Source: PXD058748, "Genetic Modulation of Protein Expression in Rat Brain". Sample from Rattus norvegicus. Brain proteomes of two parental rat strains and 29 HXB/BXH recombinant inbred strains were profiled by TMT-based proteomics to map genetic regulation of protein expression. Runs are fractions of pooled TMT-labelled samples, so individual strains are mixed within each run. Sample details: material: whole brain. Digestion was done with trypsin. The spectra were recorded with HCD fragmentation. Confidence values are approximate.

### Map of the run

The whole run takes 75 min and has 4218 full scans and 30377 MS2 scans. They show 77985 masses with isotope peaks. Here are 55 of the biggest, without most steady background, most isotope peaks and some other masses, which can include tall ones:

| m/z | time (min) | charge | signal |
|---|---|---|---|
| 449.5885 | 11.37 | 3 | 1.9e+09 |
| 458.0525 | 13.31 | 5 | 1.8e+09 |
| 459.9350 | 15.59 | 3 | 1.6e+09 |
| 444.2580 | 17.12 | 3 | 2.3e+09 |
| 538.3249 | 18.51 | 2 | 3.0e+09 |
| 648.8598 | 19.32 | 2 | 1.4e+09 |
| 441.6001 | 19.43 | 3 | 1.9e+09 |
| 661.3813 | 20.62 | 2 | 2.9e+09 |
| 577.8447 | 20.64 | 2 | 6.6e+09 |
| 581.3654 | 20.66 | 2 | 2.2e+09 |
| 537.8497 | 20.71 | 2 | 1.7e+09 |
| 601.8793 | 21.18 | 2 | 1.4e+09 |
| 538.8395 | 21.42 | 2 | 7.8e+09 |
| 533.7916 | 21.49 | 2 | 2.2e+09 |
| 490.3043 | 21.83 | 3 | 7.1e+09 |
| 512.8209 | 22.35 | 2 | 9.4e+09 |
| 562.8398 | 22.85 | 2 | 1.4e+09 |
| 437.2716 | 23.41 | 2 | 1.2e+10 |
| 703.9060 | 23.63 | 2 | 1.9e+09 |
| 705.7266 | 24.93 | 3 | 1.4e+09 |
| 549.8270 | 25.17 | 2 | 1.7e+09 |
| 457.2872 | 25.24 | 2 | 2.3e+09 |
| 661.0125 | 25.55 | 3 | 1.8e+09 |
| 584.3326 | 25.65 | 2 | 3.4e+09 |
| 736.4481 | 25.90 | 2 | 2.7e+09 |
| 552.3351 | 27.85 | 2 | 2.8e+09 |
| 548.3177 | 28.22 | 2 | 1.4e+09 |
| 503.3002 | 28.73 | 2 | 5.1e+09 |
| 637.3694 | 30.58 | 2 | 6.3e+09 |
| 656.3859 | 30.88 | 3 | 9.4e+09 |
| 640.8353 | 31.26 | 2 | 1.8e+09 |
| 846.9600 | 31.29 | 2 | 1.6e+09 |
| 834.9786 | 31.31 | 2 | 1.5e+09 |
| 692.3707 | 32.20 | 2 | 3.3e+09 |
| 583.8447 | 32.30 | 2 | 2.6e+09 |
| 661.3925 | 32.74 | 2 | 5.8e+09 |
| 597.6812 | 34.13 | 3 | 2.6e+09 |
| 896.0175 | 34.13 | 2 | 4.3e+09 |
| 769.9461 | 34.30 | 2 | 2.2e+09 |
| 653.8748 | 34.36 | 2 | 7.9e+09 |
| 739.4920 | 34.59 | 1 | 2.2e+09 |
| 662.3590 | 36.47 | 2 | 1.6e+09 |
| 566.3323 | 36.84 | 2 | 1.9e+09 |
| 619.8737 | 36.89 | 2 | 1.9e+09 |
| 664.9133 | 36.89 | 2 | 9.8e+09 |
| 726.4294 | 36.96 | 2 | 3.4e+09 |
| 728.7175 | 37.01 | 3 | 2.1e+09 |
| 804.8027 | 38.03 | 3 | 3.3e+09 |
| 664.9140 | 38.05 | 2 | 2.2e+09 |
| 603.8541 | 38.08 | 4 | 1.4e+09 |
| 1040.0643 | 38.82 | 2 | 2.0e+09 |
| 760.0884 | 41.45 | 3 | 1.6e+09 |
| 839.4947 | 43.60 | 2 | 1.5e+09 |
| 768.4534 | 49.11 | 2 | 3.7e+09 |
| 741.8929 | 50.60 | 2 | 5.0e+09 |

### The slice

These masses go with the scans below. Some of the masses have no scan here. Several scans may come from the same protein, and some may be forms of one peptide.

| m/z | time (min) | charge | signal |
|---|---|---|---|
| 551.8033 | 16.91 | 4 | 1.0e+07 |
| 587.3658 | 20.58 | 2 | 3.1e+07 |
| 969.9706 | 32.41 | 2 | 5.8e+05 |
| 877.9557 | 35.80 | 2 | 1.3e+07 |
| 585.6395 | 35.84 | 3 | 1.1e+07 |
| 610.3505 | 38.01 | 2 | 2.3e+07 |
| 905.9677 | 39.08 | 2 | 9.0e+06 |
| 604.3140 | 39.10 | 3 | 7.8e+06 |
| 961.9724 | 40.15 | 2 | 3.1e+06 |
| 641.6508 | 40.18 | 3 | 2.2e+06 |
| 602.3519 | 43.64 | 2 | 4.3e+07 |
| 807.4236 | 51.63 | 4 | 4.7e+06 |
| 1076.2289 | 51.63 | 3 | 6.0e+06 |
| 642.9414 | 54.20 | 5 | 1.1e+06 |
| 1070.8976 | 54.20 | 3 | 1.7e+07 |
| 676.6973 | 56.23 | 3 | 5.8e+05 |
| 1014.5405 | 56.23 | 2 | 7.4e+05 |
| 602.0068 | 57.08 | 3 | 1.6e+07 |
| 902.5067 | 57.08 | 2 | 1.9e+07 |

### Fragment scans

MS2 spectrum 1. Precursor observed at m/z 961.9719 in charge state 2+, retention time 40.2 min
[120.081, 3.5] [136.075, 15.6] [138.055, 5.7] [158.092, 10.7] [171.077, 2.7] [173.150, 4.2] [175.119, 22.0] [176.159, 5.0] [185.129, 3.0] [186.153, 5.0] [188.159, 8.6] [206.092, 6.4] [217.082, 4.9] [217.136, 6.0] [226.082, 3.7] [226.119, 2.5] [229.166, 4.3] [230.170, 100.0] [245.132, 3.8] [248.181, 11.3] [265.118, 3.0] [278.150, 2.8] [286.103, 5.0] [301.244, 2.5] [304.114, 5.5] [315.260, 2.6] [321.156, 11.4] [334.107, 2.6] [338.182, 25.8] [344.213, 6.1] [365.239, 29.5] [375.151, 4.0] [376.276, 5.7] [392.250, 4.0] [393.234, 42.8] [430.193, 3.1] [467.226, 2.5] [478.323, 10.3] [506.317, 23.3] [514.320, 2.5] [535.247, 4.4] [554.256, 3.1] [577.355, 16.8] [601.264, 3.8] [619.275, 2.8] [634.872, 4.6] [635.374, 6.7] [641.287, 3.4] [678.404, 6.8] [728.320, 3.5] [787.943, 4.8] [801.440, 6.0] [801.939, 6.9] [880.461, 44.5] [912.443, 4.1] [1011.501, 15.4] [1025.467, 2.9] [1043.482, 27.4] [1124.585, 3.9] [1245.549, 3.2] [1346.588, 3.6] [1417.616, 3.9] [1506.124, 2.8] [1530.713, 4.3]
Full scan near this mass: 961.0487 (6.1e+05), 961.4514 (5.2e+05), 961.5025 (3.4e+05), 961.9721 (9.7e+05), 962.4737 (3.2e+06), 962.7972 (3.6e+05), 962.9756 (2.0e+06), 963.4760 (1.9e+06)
Leading candidate: (tmt)-YLATSDMLASSSEYR
Confidence: very strong
Annotation:
[120.081, 3.5] [unknown] [136.075, 15.6] [immonium Y] [138.055, 5.7] [unknown] [158.092, 10.7] [y1-NH3] [171.077, 2.7] [unknown] [173.150, 4.2] [unknown] [175.119, 22.0] [y1] [176.159, 5.0] [unknown] [185.129, 3.0] [int(LA)] [186.153, 5.0] [unknown] [188.159, 8.6] [unknown] [206.092, 6.4] [unknown] [217.082, 4.9] [int(SE)] [217.136, 6.0] [int(ML-CO)] [226.082, 3.7] [unknown] [226.119, 2.5] [unknown] [229.166, 4.3] [unknown] [230.170, 100.0] [tag ion] [245.132, 3.8] [int(ML)] [248.181, 11.3] [unknown] [265.118, 3.0] [unknown] [278.150, 2.8] [unknown] [286.103, 5.0] [int(TSD-H2O)] [301.244, 2.5] [unknown] [304.114, 5.5] [int(TSD)] [315.260, 2.6] [unknown] [321.156, 11.4] [y2-NH3] [334.107, 2.6] [int(SDM)] [338.182, 25.8] [y2] [344.213, 6.1] [unknown] [365.239, 29.5] [a1] [375.151, 4.0] [int(ATSD)] [376.276, 5.7] [unknown] [392.250, 4.0] [unknown] [393.234, 42.8] [b1] [430.193, 3.1] [unknown] [467.226, 2.5] [y3] [478.323, 10.3] [a2] [506.317, 23.3] [b2] [514.320, 2.5] [unknown] [535.247, 4.4] [unknown] [554.256, 3.1] [y4] [577.355, 16.8] [b3] [601.264, 3.8] [unknown] [619.275, 2.8] [unknown] [634.872, 4.6] [unknown] [635.374, 6.7] [unknown] [641.287, 3.4] [y5] [678.404, 6.8] [b4] [728.320, 3.5] [y6] [787.943, 4.8] [unknown] [801.440, 6.0] [unknown] [801.939, 6.9] [unknown] [880.461, 44.5] [b6] [912.443, 4.1] [y8] [1011.501, 15.4] [b7] [1025.467, 2.9] [y9-H2O] [1043.482, 27.4] [y9] [1124.585, 3.9] [b8] [1245.549, 3.2] [y11] [1346.588, 3.6] [y12] [1417.616, 3.9] [y13] [1506.124, 2.8] [unknown] [1530.713, 4.3] [y14]

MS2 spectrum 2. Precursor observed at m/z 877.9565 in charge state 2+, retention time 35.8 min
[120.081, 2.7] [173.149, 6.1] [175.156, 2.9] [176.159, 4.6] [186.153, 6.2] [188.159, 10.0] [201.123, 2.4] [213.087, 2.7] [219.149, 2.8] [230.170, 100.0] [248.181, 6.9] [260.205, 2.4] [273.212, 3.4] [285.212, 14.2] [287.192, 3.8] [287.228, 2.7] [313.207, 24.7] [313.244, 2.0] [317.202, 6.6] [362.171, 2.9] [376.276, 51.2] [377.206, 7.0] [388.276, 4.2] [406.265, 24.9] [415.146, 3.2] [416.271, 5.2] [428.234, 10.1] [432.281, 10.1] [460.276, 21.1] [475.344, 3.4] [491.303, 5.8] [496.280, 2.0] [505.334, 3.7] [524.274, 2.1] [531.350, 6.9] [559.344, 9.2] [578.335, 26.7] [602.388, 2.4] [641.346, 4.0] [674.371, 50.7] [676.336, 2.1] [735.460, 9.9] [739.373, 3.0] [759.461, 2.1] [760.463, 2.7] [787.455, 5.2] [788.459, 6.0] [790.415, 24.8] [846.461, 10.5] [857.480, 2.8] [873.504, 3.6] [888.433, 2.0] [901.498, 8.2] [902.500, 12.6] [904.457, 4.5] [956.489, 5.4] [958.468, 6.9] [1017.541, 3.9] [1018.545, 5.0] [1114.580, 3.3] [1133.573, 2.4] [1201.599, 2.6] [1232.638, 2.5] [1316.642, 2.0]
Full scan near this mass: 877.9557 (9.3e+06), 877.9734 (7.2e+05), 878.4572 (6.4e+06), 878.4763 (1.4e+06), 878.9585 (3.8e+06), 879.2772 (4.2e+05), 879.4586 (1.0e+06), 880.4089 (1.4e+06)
Leading candidate: (tmt)-M(ox)FVDLNPDSDK(tmt)
Confidence: very strong
Annotation:
[120.081, 2.7] [immonium F] [173.149, 6.1] [unknown] [175.156, 2.9] [unknown] [176.159, 4.6] [unknown] [186.153, 6.2] [unknown] [188.159, 10.0] [unknown] [201.123, 2.4] [unknown] [213.087, 2.7] [unknown] [219.149, 2.8] [unknown] [230.170, 100.0] [tag ion] [248.181, 6.9] [unknown] [260.205, 2.4] [unknown] [273.212, 3.4] [unknown] [285.212, 14.2] [unknown] [287.192, 3.8] [unknown] [287.228, 2.7] [unknown] [313.207, 24.7] [unknown] [313.244, 2.0] [unknown] [317.202, 6.6] [unknown] [362.171, 2.9] [int(FVD)] [376.276, 51.2] [y1] [377.206, 7.0] [b1] [388.276, 4.2] [unknown] [406.265, 24.9] [unknown] [415.146, 3.2] [int(PDSD)] [416.271, 5.2] [unknown] [428.234, 10.1] [unknown] [432.281, 10.1] [unknown] [460.276, 21.1] [b2-CH4SO] [475.344, 3.4] [unknown] [491.303, 5.8] [y2] [496.280, 2.0] [a2] [505.334, 3.7] [unknown] [524.274, 2.1] [b2] [531.350, 6.9] [unknown] [559.344, 9.2] [b3-CH4SO] [578.335, 26.7] [y3] [602.388, 2.4] [unknown] [641.346, 4.0] [unknown] [674.371, 50.7] [b4-CH4SO] [676.336, 2.1] [y4-NH3] [735.460, 9.9] [unknown] [739.373, 3.0] [unknown] [759.461, 2.1] [unknown] [760.463, 2.7] [unknown] [787.455, 5.2] [b5-CH4SO] [788.459, 6.0] [unknown] [790.415, 24.8] [y5] [846.461, 10.5] [unknown] [857.480, 2.8] [unknown] [873.504, 3.6] [unknown] [888.433, 2.0] [unknown] [901.498, 8.2] [b6-CH4SO] [902.500, 12.6] [unknown] [904.457, 4.5] [y6] [956.489, 5.4] [unknown] [958.468, 6.9] [unknown] [1017.541, 3.9] [y7] [1018.545, 5.0] [y7 M+1] [1114.580, 3.3] [unknown] [1133.573, 2.4] [unknown] [1201.599, 2.6] [unknown] [1232.638, 2.5] [unknown] [1316.642, 2.0] [unknown]

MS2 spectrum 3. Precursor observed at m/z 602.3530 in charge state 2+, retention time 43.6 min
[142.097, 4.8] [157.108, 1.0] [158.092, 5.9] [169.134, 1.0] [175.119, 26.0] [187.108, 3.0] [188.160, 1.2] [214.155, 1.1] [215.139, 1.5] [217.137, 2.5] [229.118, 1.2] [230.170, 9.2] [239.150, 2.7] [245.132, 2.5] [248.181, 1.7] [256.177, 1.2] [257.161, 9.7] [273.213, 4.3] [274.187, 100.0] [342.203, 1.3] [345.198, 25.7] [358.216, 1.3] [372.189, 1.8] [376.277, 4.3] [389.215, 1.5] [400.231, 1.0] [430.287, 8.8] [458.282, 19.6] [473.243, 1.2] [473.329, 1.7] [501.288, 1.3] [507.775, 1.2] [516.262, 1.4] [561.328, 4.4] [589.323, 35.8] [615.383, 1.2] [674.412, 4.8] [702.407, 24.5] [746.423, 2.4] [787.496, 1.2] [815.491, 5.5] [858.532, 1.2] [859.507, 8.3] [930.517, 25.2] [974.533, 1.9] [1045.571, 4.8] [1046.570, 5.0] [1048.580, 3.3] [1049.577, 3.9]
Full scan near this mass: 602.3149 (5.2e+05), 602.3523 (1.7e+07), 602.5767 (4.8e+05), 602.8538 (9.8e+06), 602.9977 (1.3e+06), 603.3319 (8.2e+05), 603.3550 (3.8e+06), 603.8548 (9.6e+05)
Leading candidate: (tmt)-DIMLIDVR
Confidence: very strong
Annotation:
[142.097, 4.8] [unknown] [157.108, 1.0] [y1-H2O] [158.092, 5.9] [y1-NH3] [169.134, 1.0] [unknown] [175.119, 26.0] [y1] [187.108, 3.0] [unknown] [188.160, 1.2] [unknown] [214.155, 1.1] [unknown] [215.139, 1.5] [unknown] [217.137, 2.5] [int(IM-CO)] [229.118, 1.2] [int(ID)] [230.170, 9.2] [tag ion] [239.150, 2.7] [unknown] [245.132, 2.5] [int(IM)] [248.181, 1.7] [unknown] [256.177, 1.2] [y2-H2O] [257.161, 9.7] [y2-NH3] [273.213, 4.3] [unknown] [274.187, 100.0] [y2] [342.203, 1.3] [int(LID)] [345.198, 25.7] [b1] [358.216, 1.3] [int(IML)] [372.189, 1.8] [y3-NH3] [376.277, 4.3] [unknown] [389.215, 1.5] [y3] [400.231, 1.0] [unknown] [430.287, 8.8] [a2] [458.282, 19.6] [b2] [473.243, 1.2] [int(MLID)] [473.329, 1.7] [unknown] [501.288, 1.3] [unknown] [507.775, 1.2] [unknown] [516.262, 1.4] [unknown] [561.328, 4.4] [a3] [589.323, 35.8] [b3] [615.383, 1.2] [y5] [674.412, 4.8] [a4] [702.407, 24.5] [b4] [746.423, 2.4] [y6] [787.496, 1.2] [a5] [815.491, 5.5] [b5] [858.532, 1.2] [unknown] [859.507, 8.3] [y7] [930.517, 25.2] [b6] [974.533, 1.9] [unknown] [1045.571, 4.8] [unknown] [1046.570, 5.0] [unknown] [1048.580, 3.3] [unknown] [1049.577, 3.9] [unknown]

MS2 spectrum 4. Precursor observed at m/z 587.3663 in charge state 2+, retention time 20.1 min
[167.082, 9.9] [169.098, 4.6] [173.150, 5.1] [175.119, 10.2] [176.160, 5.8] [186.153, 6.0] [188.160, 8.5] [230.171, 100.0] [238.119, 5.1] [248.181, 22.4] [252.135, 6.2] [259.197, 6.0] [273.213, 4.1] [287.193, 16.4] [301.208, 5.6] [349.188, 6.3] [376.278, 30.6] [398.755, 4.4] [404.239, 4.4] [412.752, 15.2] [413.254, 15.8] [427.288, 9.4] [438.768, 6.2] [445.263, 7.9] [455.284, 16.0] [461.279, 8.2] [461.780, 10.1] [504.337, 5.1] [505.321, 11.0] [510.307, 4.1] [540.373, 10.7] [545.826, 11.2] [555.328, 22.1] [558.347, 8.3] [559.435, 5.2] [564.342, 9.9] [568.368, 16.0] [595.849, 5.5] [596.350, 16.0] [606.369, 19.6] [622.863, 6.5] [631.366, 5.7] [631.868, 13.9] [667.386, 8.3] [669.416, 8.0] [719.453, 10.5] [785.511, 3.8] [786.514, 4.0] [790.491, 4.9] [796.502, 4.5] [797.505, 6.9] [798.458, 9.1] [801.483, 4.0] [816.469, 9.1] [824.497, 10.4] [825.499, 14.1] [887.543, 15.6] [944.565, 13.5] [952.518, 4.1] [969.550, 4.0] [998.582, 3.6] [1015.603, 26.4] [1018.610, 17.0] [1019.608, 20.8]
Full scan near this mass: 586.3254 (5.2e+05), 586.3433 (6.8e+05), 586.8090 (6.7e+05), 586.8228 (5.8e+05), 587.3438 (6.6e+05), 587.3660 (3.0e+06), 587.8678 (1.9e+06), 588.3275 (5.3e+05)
Leading candidate: (tmt)-GPALTEK(tmt)
Confidence: very strong
Annotation:
[167.082, 9.9] [unknown] [169.098, 4.6] [unknown] [173.150, 5.1] [unknown] [175.119, 10.2] [unknown] [176.160, 5.8] [unknown] [186.153, 6.0] [unknown] [188.160, 8.5] [unknown] [230.171, 100.0] [tag ion] [238.119, 5.1] [unknown] [248.181, 22.4] [unknown] [252.135, 6.2] [unknown] [259.197, 6.0] [a1] [273.213, 4.1] [unknown] [287.193, 16.4] [b1] [301.208, 5.6] [unknown] [349.188, 6.3] [unknown] [376.278, 30.6] [y1] [398.755, 4.4] [unknown] [404.239, 4.4] [unknown] [412.752, 15.2] [unknown] [413.254, 15.8] [unknown] [427.288, 9.4] [a3] [438.768, 6.2] [unknown] [445.263, 7.9] [unknown] [455.284, 16.0] [b3] [461.279, 8.2] [unknown] [461.780, 10.1] [unknown] [504.337, 5.1] [unknown] [505.321, 11.0] [y2] [510.307, 4.1] [unknown] [540.373, 10.7] [a4] [545.826, 11.2] [unknown] [555.328, 22.1] [unknown] [558.347, 8.3] [unknown] [559.435, 5.2] [unknown] [564.342, 9.9] [unknown] [568.368, 16.0] [b4] [595.849, 5.5] [unknown] [596.350, 16.0] [unknown] [606.369, 19.6] [y3] [622.863, 6.5] [unknown] [631.366, 5.7] [unknown] [631.868, 13.9] [unknown] [667.386, 8.3] [unknown] [669.416, 8.0] [b5] [719.453, 10.5] [y4] [785.511, 3.8] [unknown] [786.514, 4.0] [unknown] [790.491, 4.9] [y5] [796.502, 4.5] [unknown] [797.505, 6.9] [unknown] [798.458, 9.1] [b6] [801.483, 4.0] [unknown] [816.469, 9.1] [unknown] [824.497, 10.4] [unknown] [825.499, 14.1] [unknown] [887.543, 15.6] [y6] [944.565, 13.5] [unknown] [952.518, 4.1] [unknown] [969.550, 4.0] [unknown] [998.582, 3.6] [unknown] [1015.603, 26.4] [unknown] [1018.610, 17.0] [unknown] [1019.608, 20.8] [unknown]

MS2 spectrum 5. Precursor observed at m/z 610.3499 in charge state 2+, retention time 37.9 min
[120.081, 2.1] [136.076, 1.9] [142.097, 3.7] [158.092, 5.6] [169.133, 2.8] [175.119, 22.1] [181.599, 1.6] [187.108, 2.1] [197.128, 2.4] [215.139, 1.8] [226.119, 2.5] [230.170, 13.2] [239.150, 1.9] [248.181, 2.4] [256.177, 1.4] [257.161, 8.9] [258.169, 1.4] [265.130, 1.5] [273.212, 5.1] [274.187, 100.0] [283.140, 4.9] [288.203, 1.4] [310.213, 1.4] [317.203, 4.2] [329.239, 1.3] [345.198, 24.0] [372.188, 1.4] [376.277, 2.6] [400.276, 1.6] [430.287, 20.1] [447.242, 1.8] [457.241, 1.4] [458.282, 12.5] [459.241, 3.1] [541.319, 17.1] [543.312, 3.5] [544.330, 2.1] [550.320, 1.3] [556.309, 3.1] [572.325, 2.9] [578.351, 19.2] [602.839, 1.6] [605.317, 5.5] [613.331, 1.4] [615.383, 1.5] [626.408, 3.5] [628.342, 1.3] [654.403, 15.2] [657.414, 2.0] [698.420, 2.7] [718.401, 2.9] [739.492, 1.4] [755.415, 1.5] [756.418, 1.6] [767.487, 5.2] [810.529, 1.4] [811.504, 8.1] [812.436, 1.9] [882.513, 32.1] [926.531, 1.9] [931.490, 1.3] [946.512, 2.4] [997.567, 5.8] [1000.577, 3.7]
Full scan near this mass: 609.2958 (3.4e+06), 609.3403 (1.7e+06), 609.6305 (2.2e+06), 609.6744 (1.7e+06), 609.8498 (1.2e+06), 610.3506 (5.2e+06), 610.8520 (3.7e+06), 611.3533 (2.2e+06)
Relative to scan 3, this peptide measures about 15.99 Da heavier. Shared peaks include that scan's b1, b2, y1, y2 and y5. Moved by the same mass: scan 3's b3 to 605.317, b4 to 718.401, b6 to 946.512.
Leading candidate: (tmt)-DIM(ox)LIDVR
Confidence: very strong
Annotation:
[120.081, 2.1] [unknown] [136.076, 1.9] [unknown] [142.097, 3.7] [unknown] [158.092, 5.6] [y1-NH3] [169.133, 2.8] [unknown] [175.119, 22.1] [y1] [181.599, 1.6] [unknown] [187.108, 2.1] [unknown] [197.128, 2.4] [unknown] [215.139, 1.8] [unknown] [226.119, 2.5] [unknown] [230.170, 13.2] [tag ion] [239.150, 1.9] [unknown] [248.181, 2.4] [unknown] [256.177, 1.4] [y2-H2O] [257.161, 8.9] [y2-NH3] [258.169, 1.4] [unknown] [265.130, 1.5] [unknown] [273.212, 5.1] [unknown] [274.187, 100.0] [y2] [283.140, 4.9] [unknown] [288.203, 1.4] [unknown] [310.213, 1.4] [unknown] [317.203, 4.2] [a1] [329.239, 1.3] [unknown] [345.198, 24.0] [b1] [372.188, 1.4] [y3-NH3] [376.277, 2.6] [unknown] [400.276, 1.6] [unknown] [430.287, 20.1] [a2] [447.242, 1.8] [unknown] [457.241, 1.4] [unknown] [458.282, 12.5] [b2] [459.241, 3.1] [unknown] [541.319, 17.1] [b3-CH4SO] [543.312, 3.5] [unknown] [544.330, 2.1] [unknown] [550.320, 1.3] [unknown] [556.309, 3.1] [unknown] [572.325, 2.9] [unknown] [578.351, 19.2] [precursor-CH4SO++] [602.839, 1.6] [unknown] [605.317, 5.5] [b3] [613.331, 1.4] [unknown] [615.383, 1.5] [y5] [626.408, 3.5] [unknown] [628.342, 1.3] [unknown] [654.403, 15.2] [b4-CH4SO] [657.414, 2.0] [unknown] [698.420, 2.7] [y6-CH4SO] [718.401, 2.9] [b4] [739.492, 1.4] [unknown] [755.415, 1.5] [unknown] [756.418, 1.6] [unknown] [767.487, 5.2] [b5-CH4SO] [810.529, 1.4] [unknown] [811.504, 8.1] [y7-CH4SO] [812.436, 1.9] [unknown] [882.513, 32.1] [b6-CH4SO] [926.531, 1.9] [unknown] [931.490, 1.3] [unknown] [946.512, 2.4] [b6] [997.567, 5.8] [unknown] [1000.577, 3.7] [unknown]

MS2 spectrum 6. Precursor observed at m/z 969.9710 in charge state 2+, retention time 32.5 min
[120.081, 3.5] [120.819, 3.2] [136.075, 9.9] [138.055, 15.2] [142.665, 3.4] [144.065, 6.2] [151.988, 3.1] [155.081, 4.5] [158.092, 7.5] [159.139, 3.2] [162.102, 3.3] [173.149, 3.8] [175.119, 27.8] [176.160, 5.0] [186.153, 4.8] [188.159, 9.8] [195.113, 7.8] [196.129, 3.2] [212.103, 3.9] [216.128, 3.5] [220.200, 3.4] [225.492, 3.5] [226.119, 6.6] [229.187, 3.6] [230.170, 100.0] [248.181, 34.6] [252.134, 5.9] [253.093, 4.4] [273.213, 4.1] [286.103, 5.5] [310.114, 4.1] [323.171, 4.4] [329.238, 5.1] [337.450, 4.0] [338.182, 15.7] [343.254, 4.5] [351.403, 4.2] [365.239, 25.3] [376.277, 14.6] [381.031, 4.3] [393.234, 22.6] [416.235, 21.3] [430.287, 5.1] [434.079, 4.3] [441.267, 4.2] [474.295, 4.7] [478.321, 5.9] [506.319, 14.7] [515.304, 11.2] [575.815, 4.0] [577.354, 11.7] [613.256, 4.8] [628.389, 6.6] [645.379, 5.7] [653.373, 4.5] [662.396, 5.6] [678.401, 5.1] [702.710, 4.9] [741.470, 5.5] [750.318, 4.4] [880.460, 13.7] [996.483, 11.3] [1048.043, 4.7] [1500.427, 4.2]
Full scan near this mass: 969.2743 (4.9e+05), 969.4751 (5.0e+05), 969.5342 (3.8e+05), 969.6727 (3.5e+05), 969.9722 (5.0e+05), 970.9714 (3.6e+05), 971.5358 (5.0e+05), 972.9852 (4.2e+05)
Compared with scan 1, the neutral mass is about 16.00 Da heavier. The peaks in common include scan 1's b1, b2, b3, b4, b6, y1 and y2.
Leading candidate: (tmt)-YLATSDM(ox)LASSSEYR
Confidence: very strong
Annotation:
[120.081, 3.5] [unknown] [120.819, 3.2] [unknown] [136.075, 9.9] [immonium Y] [138.055, 15.2] [unknown] [142.665, 3.4] [unknown] [144.065, 6.2] [unknown] [151.988, 3.1] [unknown] [155.081, 4.5] [unknown] [158.092, 7.5] [y1-NH3] [159.139, 3.2] [unknown] [162.102, 3.3] [unknown] [173.149, 3.8] [unknown] [175.119, 27.8] [y1] [176.160, 5.0] [unknown] [186.153, 4.8] [unknown] [188.159, 9.8] [unknown] [195.113, 7.8] [unknown] [196.129, 3.2] [unknown] [212.103, 3.9] [unknown] [216.128, 3.5] [unknown] [220.200, 3.4] [unknown] [225.492, 3.5] [unknown] [226.119, 6.6] [unknown] [229.187, 3.6] [unknown] [230.170, 100.0] [tag ion] [248.181, 34.6] [unknown] [252.134, 5.9] [unknown] [253.093, 4.4] [unknown] [273.213, 4.1] [unknown] [286.103, 5.5] [unknown] [310.114, 4.1] [unknown] [323.171, 4.4] [unknown] [329.238, 5.1] [unknown] [337.450, 4.0] [unknown] [338.182, 15.7] [y2] [343.254, 4.5] [unknown] [351.403, 4.2] [unknown] [365.239, 25.3] [a1] [376.277, 14.6] [unknown] [381.031, 4.3] [unknown] [393.234, 22.6] [b1] [416.235, 21.3] [unknown] [430.287, 5.1] [unknown] [434.079, 4.3] [unknown] [441.267, 4.2] [unknown] [474.295, 4.7] [unknown] [478.321, 5.9] [a2] [506.319, 14.7] [b2] [515.304, 11.2] [unknown] [575.815, 4.0] [unknown] [577.354, 11.7] [b3] [613.256, 4.8] [unknown] [628.389, 6.6] [unknown] [645.379, 5.7] [unknown] [653.373, 4.5] [unknown] [662.396, 5.6] [unknown] [678.401, 5.1] [b4] [702.710, 4.9] [unknown] [741.470, 5.5] [unknown] [750.318, 4.4] [unknown] [880.460, 13.7] [b6] [996.483, 11.3] [unknown] [1048.043, 4.7] [unknown] [1500.427, 4.2] [unknown]

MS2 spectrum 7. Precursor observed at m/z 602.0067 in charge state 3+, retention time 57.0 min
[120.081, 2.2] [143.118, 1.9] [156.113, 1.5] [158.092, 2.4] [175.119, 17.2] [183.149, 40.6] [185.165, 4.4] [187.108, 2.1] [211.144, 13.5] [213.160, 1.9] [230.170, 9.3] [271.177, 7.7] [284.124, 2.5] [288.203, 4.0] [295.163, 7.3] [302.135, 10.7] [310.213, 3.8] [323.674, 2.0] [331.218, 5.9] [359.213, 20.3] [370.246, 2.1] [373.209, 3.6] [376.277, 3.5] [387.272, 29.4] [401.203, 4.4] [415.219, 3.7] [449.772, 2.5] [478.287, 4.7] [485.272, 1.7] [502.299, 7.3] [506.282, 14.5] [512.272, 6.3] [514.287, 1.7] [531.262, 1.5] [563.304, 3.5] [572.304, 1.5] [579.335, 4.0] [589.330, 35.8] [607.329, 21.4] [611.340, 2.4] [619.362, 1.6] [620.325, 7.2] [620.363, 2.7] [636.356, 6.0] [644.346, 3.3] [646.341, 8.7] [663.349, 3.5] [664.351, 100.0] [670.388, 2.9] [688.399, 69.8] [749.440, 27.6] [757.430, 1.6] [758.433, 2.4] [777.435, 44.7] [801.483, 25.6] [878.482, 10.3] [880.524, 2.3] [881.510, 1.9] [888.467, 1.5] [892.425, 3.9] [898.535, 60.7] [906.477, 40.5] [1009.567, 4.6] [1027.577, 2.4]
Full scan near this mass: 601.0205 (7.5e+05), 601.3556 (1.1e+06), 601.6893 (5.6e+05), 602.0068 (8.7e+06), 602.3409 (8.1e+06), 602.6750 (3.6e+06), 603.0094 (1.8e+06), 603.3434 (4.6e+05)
Leading candidate: (tmt)-EFTGLEPIVSDVIR
Confidence: very strong
Annotation:
[120.081, 2.2] [immonium F] [143.118, 1.9] [unknown] [156.113, 1.5] [unknown] [158.092, 2.4] [y1-NH3] [175.119, 17.2] [y1] [183.149, 40.6] [int(PI-CO)] [185.165, 4.4] [int(IV-CO)] [187.108, 2.1] [int(VS)] [211.144, 13.5] [int(PI)] [213.160, 1.9] [int(IV)] [230.170, 9.3] [tag ion] [271.177, 7.7] [y2-NH3] [284.124, 2.5] [int(VSD-H2O)] [288.203, 4.0] [y2] [295.163, 7.3] [unknown] [302.135, 10.7] [int(VSD)] [310.213, 3.8] [int(PIV)] [323.674, 2.0] [unknown] [331.218, 5.9] [a1] [359.213, 20.3] [b1] [370.246, 2.1] [y3-NH3] [373.209, 3.6] [unknown] [376.277, 3.5] [unknown] [387.272, 29.4] [y3] [401.203, 4.4] [int(TGLE)] [415.219, 3.7] [int(IVSD)] [449.772, 2.5] [y8++] [478.287, 4.7] [a2] [485.272, 1.7] [y4-NH3] [502.299, 7.3] [y4] [506.282, 14.5] [b2] [512.272, 6.3] [int(PIVSD)] [514.287, 1.7] [unknown] [531.262, 1.5] [unknown] [563.304, 3.5] [unknown] [572.304, 1.5] [y5-NH3] [579.335, 4.0] [a3] [589.330, 35.8] [y5] [607.329, 21.4] [b3] [611.340, 2.4] [int(PIVSDV)] [619.362, 1.6] [unknown] [620.325, 7.2] [unknown] [620.363, 2.7] [unknown] [636.356, 6.0] [a4] [644.346, 3.3] [unknown] [646.341, 8.7] [b4-H2O] [663.349, 3.5] [unknown] [664.351, 100.0] [b4] [670.388, 2.9] [y6-H2O] [688.399, 69.8] [y6] [749.440, 27.6] [a5] [757.430, 1.6] [unknown] [758.433, 2.4] [unknown] [777.435, 44.7] [b5] [801.483, 25.6] [y7] [878.482, 10.3] [a6] [880.524, 2.3] [y8-H2O] [881.510, 1.9] [y8-NH3] [888.467, 1.5] [b6-H2O] [892.425, 3.9] [unknown] [898.535, 60.7] [y8] [906.477, 40.5] [b6] [1009.567, 4.6] [y9-H2O] [1027.577, 2.4] [y9]

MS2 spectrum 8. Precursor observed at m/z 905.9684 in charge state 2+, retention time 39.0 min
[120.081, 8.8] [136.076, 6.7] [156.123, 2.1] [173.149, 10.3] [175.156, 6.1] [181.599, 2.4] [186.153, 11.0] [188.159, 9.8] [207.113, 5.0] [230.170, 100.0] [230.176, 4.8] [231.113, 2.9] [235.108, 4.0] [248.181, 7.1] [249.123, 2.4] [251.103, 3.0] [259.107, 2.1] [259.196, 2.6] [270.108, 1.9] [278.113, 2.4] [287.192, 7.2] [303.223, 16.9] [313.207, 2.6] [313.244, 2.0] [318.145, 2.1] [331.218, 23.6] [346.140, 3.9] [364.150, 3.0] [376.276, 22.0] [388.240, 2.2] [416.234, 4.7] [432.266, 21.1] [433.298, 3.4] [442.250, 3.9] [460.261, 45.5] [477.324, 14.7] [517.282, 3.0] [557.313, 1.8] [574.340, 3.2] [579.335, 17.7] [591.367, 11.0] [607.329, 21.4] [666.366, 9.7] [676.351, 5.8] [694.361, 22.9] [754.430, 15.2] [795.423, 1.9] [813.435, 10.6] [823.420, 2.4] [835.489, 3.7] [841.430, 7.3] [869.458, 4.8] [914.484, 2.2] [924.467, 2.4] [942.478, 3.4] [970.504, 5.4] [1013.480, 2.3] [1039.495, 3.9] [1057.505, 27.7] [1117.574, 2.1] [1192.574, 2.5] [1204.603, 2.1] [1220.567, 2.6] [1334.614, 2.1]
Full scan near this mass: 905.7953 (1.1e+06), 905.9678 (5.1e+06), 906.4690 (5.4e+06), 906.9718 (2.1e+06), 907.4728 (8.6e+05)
Leading candidate: (tmt)-TEFSFTDYNTK(tmt)
Confidence: very strong
Annotation:
[120.081, 8.8] [immonium F] [136.076, 6.7] [immonium Y] [156.123, 2.1] [unknown] [173.149, 10.3] [unknown] [175.156, 6.1] [unknown] [181.599, 2.4] [unknown] [186.153, 11.0] [unknown] [188.159, 9.8] [unknown] [207.113, 5.0] [int(FS-CO)] [230.170, 100.0] [tag ion] [230.176, 4.8] [unknown] [231.113, 2.9] [int(FT-H2O)] [235.108, 4.0] [int(FS)] [248.181, 7.1] [unknown] [249.123, 2.4] [int(FT)] [251.103, 3.0] [unknown] [259.107, 2.1] [unknown] [259.196, 2.6] [unknown] [270.108, 1.9] [unknown] [278.113, 2.4] [int(YN)] [287.192, 7.2] [unknown] [303.223, 16.9] [a1] [313.207, 2.6] [unknown] [313.244, 2.0] [unknown] [318.145, 2.1] [unknown] [331.218, 23.6] [b1] [346.140, 3.9] [int(EFS-H2O)] [364.150, 3.0] [int(EFS)] [376.276, 22.0] [y1] [388.240, 2.2] [unknown] [416.234, 4.7] [unknown] [432.266, 21.1] [a2] [433.298, 3.4] [unknown] [442.250, 3.9] [b2-H2O] [460.261, 45.5] [b2] [477.324, 14.7] [y2] [517.282, 3.0] [unknown] [557.313, 1.8] [unknown] [574.340, 3.2] [y3-NH3] [579.335, 17.7] [a3] [591.367, 11.0] [y3] [607.329, 21.4] [b3] [666.366, 9.7] [a4] [676.351, 5.8] [unknown] [694.361, 22.9] [b4] [754.430, 15.2] [y4] [795.423, 1.9] [unknown] [813.435, 10.6] [a5] [823.420, 2.4] [b5-H2O] [835.489, 3.7] [unknown] [841.430, 7.3] [b5] [869.458, 4.8] [y5] [914.484, 2.2] [a6] [924.467, 2.4] [b6-H2O] [942.478, 3.4] [b6] [970.504, 5.4] [y6] [1013.480, 2.3] [unknown] [1039.495, 3.9] [b7-H2O] [1057.505, 27.7] [b7] [1117.574, 2.1] [y7] [1192.574, 2.5] [a8] [1204.603, 2.1] [y8] [1220.567, 2.6] [b8] [1334.614, 2.1] [b9]

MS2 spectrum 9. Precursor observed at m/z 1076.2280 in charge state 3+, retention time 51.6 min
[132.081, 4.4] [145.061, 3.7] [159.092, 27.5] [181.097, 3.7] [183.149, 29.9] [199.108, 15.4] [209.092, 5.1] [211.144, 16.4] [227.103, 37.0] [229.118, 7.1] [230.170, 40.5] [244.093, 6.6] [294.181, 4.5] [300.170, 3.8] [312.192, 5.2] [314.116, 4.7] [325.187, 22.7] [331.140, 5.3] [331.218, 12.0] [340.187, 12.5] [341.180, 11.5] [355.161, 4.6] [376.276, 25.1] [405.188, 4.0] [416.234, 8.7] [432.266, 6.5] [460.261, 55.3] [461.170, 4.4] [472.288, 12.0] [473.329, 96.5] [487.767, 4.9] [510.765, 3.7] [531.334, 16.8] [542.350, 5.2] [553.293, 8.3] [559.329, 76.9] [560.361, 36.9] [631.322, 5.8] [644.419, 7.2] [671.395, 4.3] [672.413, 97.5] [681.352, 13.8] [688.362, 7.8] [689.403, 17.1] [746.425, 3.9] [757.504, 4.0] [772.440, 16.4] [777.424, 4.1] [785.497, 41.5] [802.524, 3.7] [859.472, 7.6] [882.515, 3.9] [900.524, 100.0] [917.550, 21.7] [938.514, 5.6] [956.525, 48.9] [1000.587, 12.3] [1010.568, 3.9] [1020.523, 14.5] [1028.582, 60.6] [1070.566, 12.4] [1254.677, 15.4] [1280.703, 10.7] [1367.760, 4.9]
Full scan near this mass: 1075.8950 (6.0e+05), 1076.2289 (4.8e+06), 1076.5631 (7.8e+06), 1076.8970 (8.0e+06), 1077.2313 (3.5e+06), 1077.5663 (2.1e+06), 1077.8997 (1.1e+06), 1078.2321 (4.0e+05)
Leading candidate: (tmt)-TEVLLDQPEIWGSGQPINPSM(ox)ESPK(tmt)
Confidence: very strong
Annotation:
[132.081, 4.4] [unknown] [145.061, 3.7] [int(GS)] [159.092, 27.5] [immonium W] [181.097, 3.7] [unknown] [183.149, 29.9] [int(PI-CO)] [199.108, 15.4] [int(PE-CO)] [209.092, 5.1] [int(PE-H2O)] [211.144, 16.4] [int(PI)] [227.103, 37.0] [int(PE)] [229.118, 7.1] [int(EV)] [230.170, 40.5] [tag ion] [244.093, 6.6] [int(DQ)] [294.181, 4.5] [unknown] [300.170, 3.8] [int(IW)] [312.192, 5.2] [unknown] [314.116, 4.7] [unknown] [325.187, 22.7] [int(PIN)] [331.140, 5.3] [int(WGS)] [331.218, 12.0] [b1] [340.187, 12.5] [int(PEI)] [341.180, 11.5] [unknown] [355.161, 4.6] [int(QPE)] [376.276, 25.1] [y1] [405.188, 4.0] [unknown] [416.234, 8.7] [unknown] [432.266, 6.5] [a2] [460.261, 55.3] [b2] [461.170, 4.4] [int(PSM(ox)E)] [472.288, 12.0] [unknown] [473.329, 96.5] [y2] [487.767, 4.9] [unknown] [510.765, 3.7] [y7++] [531.334, 16.8] [a3] [542.350, 5.2] [y3-H2O] [553.293, 8.3] [unknown] [559.329, 76.9] [b3] [560.361, 36.9] [y3] [631.322, 5.8] [unknown] [644.419, 7.2] [a4] [671.395, 4.3] [y4-H2O] [672.413, 97.5] [b4] [681.352, 13.8] [unknown] [688.362, 7.8] [unknown] [689.403, 17.1] [y4] [746.425, 3.9] [unknown] [757.504, 4.0] [a5] [772.440, 16.4] [y5-CH4SO] [777.424, 4.1] [unknown] [785.497, 41.5] [b5] [802.524, 3.7] [unknown] [859.472, 7.6] [y6-CH4SO] [882.515, 3.9] [b6-H2O] [900.524, 100.0] [b6] [917.550, 21.7] [unknown] [938.514, 5.6] [unknown] [956.525, 48.9] [y7-CH4SO] [1000.587, 12.3] [a7] [1010.568, 3.9] [b7-H2O] [1020.523, 14.5] [y7] [1028.582, 60.6] [b7] [1070.566, 12.4] [y8-CH4SO] [1254.677, 15.4] [b9] [1280.703, 10.7] [y10-CH4SO] [1367.760, 4.9] [b10]

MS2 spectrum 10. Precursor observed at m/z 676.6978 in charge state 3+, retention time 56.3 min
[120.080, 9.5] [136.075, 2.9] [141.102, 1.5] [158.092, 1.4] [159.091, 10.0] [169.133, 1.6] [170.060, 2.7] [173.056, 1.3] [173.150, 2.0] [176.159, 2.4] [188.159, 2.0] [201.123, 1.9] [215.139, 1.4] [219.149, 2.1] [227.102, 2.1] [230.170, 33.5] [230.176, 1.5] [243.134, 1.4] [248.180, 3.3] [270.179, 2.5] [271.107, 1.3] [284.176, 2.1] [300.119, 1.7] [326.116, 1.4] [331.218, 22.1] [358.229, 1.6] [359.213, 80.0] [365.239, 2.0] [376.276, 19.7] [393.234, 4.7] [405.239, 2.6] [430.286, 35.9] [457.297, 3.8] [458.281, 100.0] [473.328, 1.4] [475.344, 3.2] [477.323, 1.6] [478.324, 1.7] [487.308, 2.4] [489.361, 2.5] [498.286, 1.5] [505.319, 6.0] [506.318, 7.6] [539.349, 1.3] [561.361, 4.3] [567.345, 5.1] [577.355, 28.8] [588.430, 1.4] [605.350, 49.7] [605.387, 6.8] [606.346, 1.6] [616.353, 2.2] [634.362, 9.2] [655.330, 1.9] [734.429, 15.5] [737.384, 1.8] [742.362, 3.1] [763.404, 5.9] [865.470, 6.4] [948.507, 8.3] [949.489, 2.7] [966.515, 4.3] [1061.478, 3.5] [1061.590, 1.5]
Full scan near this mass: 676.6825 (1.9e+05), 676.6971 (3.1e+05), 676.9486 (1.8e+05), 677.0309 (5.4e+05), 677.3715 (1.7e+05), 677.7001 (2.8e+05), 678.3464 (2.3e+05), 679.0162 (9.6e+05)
Leading candidate: (tmt)-YIVEMTIWEEEK(tmt)
Confidence: very strong
Annotation:
[120.080, 9.5] [unknown] [136.075, 2.9] [immonium Y] [141.102, 1.5] [unknown] [158.092, 1.4] [unknown] [159.091, 10.0] [immonium W] [169.133, 1.6] [unknown] [170.060, 2.7] [unknown] [173.056, 1.3] [unknown] [173.150, 2.0] [unknown] [176.159, 2.4] [unknown] [188.159, 2.0] [unknown] [201.123, 1.9] [unknown] [215.139, 1.4] [unknown] [219.149, 2.1] [unknown] [227.102, 2.1] [unknown] [230.170, 33.5] [tag ion] [230.176, 1.5] [unknown] [243.134, 1.4] [unknown] [248.180, 3.3] [unknown] [270.179, 2.5] [unknown] [271.107, 1.3] [unknown] [284.176, 2.1] [unknown] [300.119, 1.7] [unknown] [326.116, 1.4] [unknown] [331.218, 22.1] [unknown] [358.229, 1.6] [unknown] [359.213, 80.0] [unknown] [365.239, 2.0] [a1] [376.276, 19.7] [y1] [393.234, 4.7] [b1] [405.239, 2.6] [unknown] [430.286, 35.9] [unknown] [457.297, 3.8] [unknown] [458.281, 100.0] [unknown] [473.328, 1.4] [unknown] [475.344, 3.2] [unknown] [477.323, 1.6] [unknown] [478.324, 1.7] [a2] [487.308, 2.4] [y2-H2O] [489.361, 2.5] [unknown] [498.286, 1.5] [unknown] [505.319, 6.0] [y2] [506.318, 7.6] [b2] [539.349, 1.3] [unknown] [561.361, 4.3] [unknown] [567.345, 5.1] [unknown] [577.355, 28.8] [unknown] [588.430, 1.4] [unknown] [605.350, 49.7] [unknown] [605.387, 6.8] [b3] [606.346, 1.6] [unknown] [616.353, 2.2] [y3-H2O] [634.362, 9.2] [y3] [655.330, 1.9] [unknown] [734.429, 15.5] [b4] [737.384, 1.8] [unknown] [742.362, 3.1] [unknown] [763.404, 5.9] [y4] [865.470, 6.4] [b5] [948.507, 8.3] [b6-H2O] [949.489, 2.7] [y5] [966.515, 4.3] [b6] [1061.478, 3.5] [unknown] [1061.590, 1.5] [b7-H2O]

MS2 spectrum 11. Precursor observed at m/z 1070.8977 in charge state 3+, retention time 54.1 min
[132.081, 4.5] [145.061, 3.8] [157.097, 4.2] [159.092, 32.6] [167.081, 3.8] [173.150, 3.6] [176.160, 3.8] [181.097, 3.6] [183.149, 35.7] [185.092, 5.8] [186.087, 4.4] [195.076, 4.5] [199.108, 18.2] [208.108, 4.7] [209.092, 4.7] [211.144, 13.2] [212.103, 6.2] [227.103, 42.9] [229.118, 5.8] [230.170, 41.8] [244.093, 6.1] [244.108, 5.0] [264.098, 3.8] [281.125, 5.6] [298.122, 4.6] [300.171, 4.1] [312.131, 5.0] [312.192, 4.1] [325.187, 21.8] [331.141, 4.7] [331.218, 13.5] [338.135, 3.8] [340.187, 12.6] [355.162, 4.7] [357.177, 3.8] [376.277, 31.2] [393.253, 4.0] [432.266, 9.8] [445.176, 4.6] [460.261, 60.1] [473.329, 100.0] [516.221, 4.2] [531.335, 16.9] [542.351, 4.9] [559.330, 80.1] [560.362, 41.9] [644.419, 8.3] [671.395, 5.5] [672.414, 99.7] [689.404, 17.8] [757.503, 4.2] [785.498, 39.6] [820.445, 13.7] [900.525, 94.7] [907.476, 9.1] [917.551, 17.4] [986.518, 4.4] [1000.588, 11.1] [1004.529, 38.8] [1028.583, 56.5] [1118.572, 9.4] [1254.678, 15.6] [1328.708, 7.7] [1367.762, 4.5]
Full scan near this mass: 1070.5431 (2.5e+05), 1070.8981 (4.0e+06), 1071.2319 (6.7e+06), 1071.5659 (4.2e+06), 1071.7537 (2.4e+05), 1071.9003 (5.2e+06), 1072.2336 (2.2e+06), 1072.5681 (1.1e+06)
Compared with scan 9, the neutral mass is about 15.99 Da lighter. The peaks in common include scan 9's b6, b7, b9, b10, y1, y2, y3 and y4. Shifted by that mass: scan 9's y7 to 1004.529.
Leading candidate: (tmt)-TEVLLDQPEIWGSGQPINPSMESPK(tmt)
Confidence: very strong
Annotation:
[132.081, 4.5] [unknown] [145.061, 3.8] [int(GS)] [157.097, 4.2] [int(PS-CO)] [159.092, 32.6] [immonium W] [167.081, 3.8] [int(PS-H2O)] [173.150, 3.6] [unknown] [176.160, 3.8] [unknown] [181.097, 3.6] [unknown] [183.149, 35.7] [int(PI-CO)] [185.092, 5.8] [int(PS)] [186.087, 4.4] [int(GQ)] [195.076, 4.5] [unknown] [199.108, 18.2] [int(PE-CO)] [208.108, 4.7] [unknown] [209.092, 4.7] [int(PE-H2O)] [211.144, 13.2] [int(PI)] [212.103, 6.2] [int(NP)] [227.103, 42.9] [int(PE)] [229.118, 5.8] [int(EV)] [230.170, 41.8] [tag ion] [244.093, 6.1] [int(DQ)] [244.108, 5.0] [int(WG)] [264.098, 3.8] [unknown] [281.125, 5.6] [unknown] [298.122, 4.6] [unknown] [300.171, 4.1] [int(IW)] [312.131, 5.0] [unknown] [312.192, 4.1] [unknown] [325.187, 21.8] [int(PIN)] [331.141, 4.7] [int(WGS)] [331.218, 13.5] [b1] [338.135, 3.8] [unknown] [340.187, 12.6] [int(PEI)] [355.162, 4.7] [int(QPE)] [357.177, 3.8] [int(LDQ)] [376.277, 31.2] [y1] [393.253, 4.0] [unknown] [432.266, 9.8] [a2] [445.176, 4.6] [int(PSME)] [460.261, 60.1] [b2] [473.329, 100.0] [y2] [516.221, 4.2] [unknown] [531.335, 16.9] [a3] [542.351, 4.9] [y3-H2O] [559.330, 80.1] [b3] [560.362, 41.9] [y3] [644.419, 8.3] [a4] [671.395, 5.5] [y4-H2O] [672.414, 99.7] [b4] [689.404, 17.8] [y4] [757.503, 4.2] [a5] [785.498, 39.6] [b5] [820.445, 13.7] [y5] [900.525, 94.7] [b6] [907.476, 9.1] [y6] [917.551, 17.4] [unknown] [986.518, 4.4] [y7-H2O] [1000.588, 11.1] [a7] [1004.529, 38.8] [y7] [1028.583, 56.5] [b7] [1118.572, 9.4] [y8] [1254.678, 15.6] [b9] [1328.708, 7.7] [y10] [1367.762, 4.5] [b10]

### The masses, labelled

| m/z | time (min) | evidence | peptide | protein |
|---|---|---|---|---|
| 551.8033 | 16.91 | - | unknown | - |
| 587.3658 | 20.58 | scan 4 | (tmt)-GPALTEK(tmt) | Ubr1 |
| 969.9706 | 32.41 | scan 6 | (tmt)-YLATSDM(ox)LASSSEYR | Ermp1 |
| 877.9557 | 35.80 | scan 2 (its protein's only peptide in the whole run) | (tmt)-M(ox)FVDLNPDSDK(tmt) | Gna11 (or a close relative) (rests on one peptide) |
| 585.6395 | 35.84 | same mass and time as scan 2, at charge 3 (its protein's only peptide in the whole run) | (tmt)-M(ox)FVDLNPDSDK(tmt) | Gna11 (or a close relative) (rests on one peptide) |
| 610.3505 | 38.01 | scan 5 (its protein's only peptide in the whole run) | (tmt)-DIM(ox)LIDVR | Tstd3 (rests on one peptide) |
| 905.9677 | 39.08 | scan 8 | (tmt)-TEFSFTDYNTK(tmt) | Coch |
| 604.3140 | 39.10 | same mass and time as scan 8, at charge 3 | (tmt)-TEFSFTDYNTK(tmt) | Coch |
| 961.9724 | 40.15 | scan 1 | (tmt)-YLATSDMLASSSEYR | Ermp1 |
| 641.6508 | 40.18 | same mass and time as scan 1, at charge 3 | (tmt)-YLATSDMLASSSEYR | Ermp1 |
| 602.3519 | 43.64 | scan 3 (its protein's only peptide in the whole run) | (tmt)-DIMLIDVR | Tstd3 (rests on one peptide) |
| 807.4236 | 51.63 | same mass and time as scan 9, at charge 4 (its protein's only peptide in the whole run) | (tmt)-TEVLLDQPEIWGSGQPINPSM(ox)ESPK(tmt) | Sgip1 (rests on one peptide) |
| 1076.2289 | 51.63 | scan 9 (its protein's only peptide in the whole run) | (tmt)-TEVLLDQPEIWGSGQPINPSM(ox)ESPK(tmt) | Sgip1 (rests on one peptide) |
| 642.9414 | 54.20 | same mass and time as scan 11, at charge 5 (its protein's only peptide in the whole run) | (tmt)-TEVLLDQPEIWGSGQPINPSMESPK(tmt) | Sgip1 (rests on one peptide) |
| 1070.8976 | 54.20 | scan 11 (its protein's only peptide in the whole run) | (tmt)-TEVLLDQPEIWGSGQPINPSMESPK(tmt) | Sgip1 (rests on one peptide) |
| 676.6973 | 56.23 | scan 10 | (tmt)-YIVEMTIWEEEK(tmt) | Ubr1 |
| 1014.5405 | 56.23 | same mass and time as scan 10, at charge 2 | (tmt)-YIVEMTIWEEEK(tmt) | Ubr1 |
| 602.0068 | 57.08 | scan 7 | (tmt)-EFTGLEPIVSDVIR | Coch |
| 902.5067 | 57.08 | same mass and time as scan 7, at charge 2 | (tmt)-EFTGLEPIVSDVIR | Coch |

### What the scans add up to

- Scans 4 and 10: 2 peptides of E3 ubiquitin-protein ligase (Ubr1, D5MTG9). These scans cover residues 200-211 and 1090-1096 of its 1757 residues.
- Scans 7 and 8: 2 peptides of Cochlin (Coch, A0ABK0LJ20). These scans cover residues 442-452 and 551-564 of its 575 residues.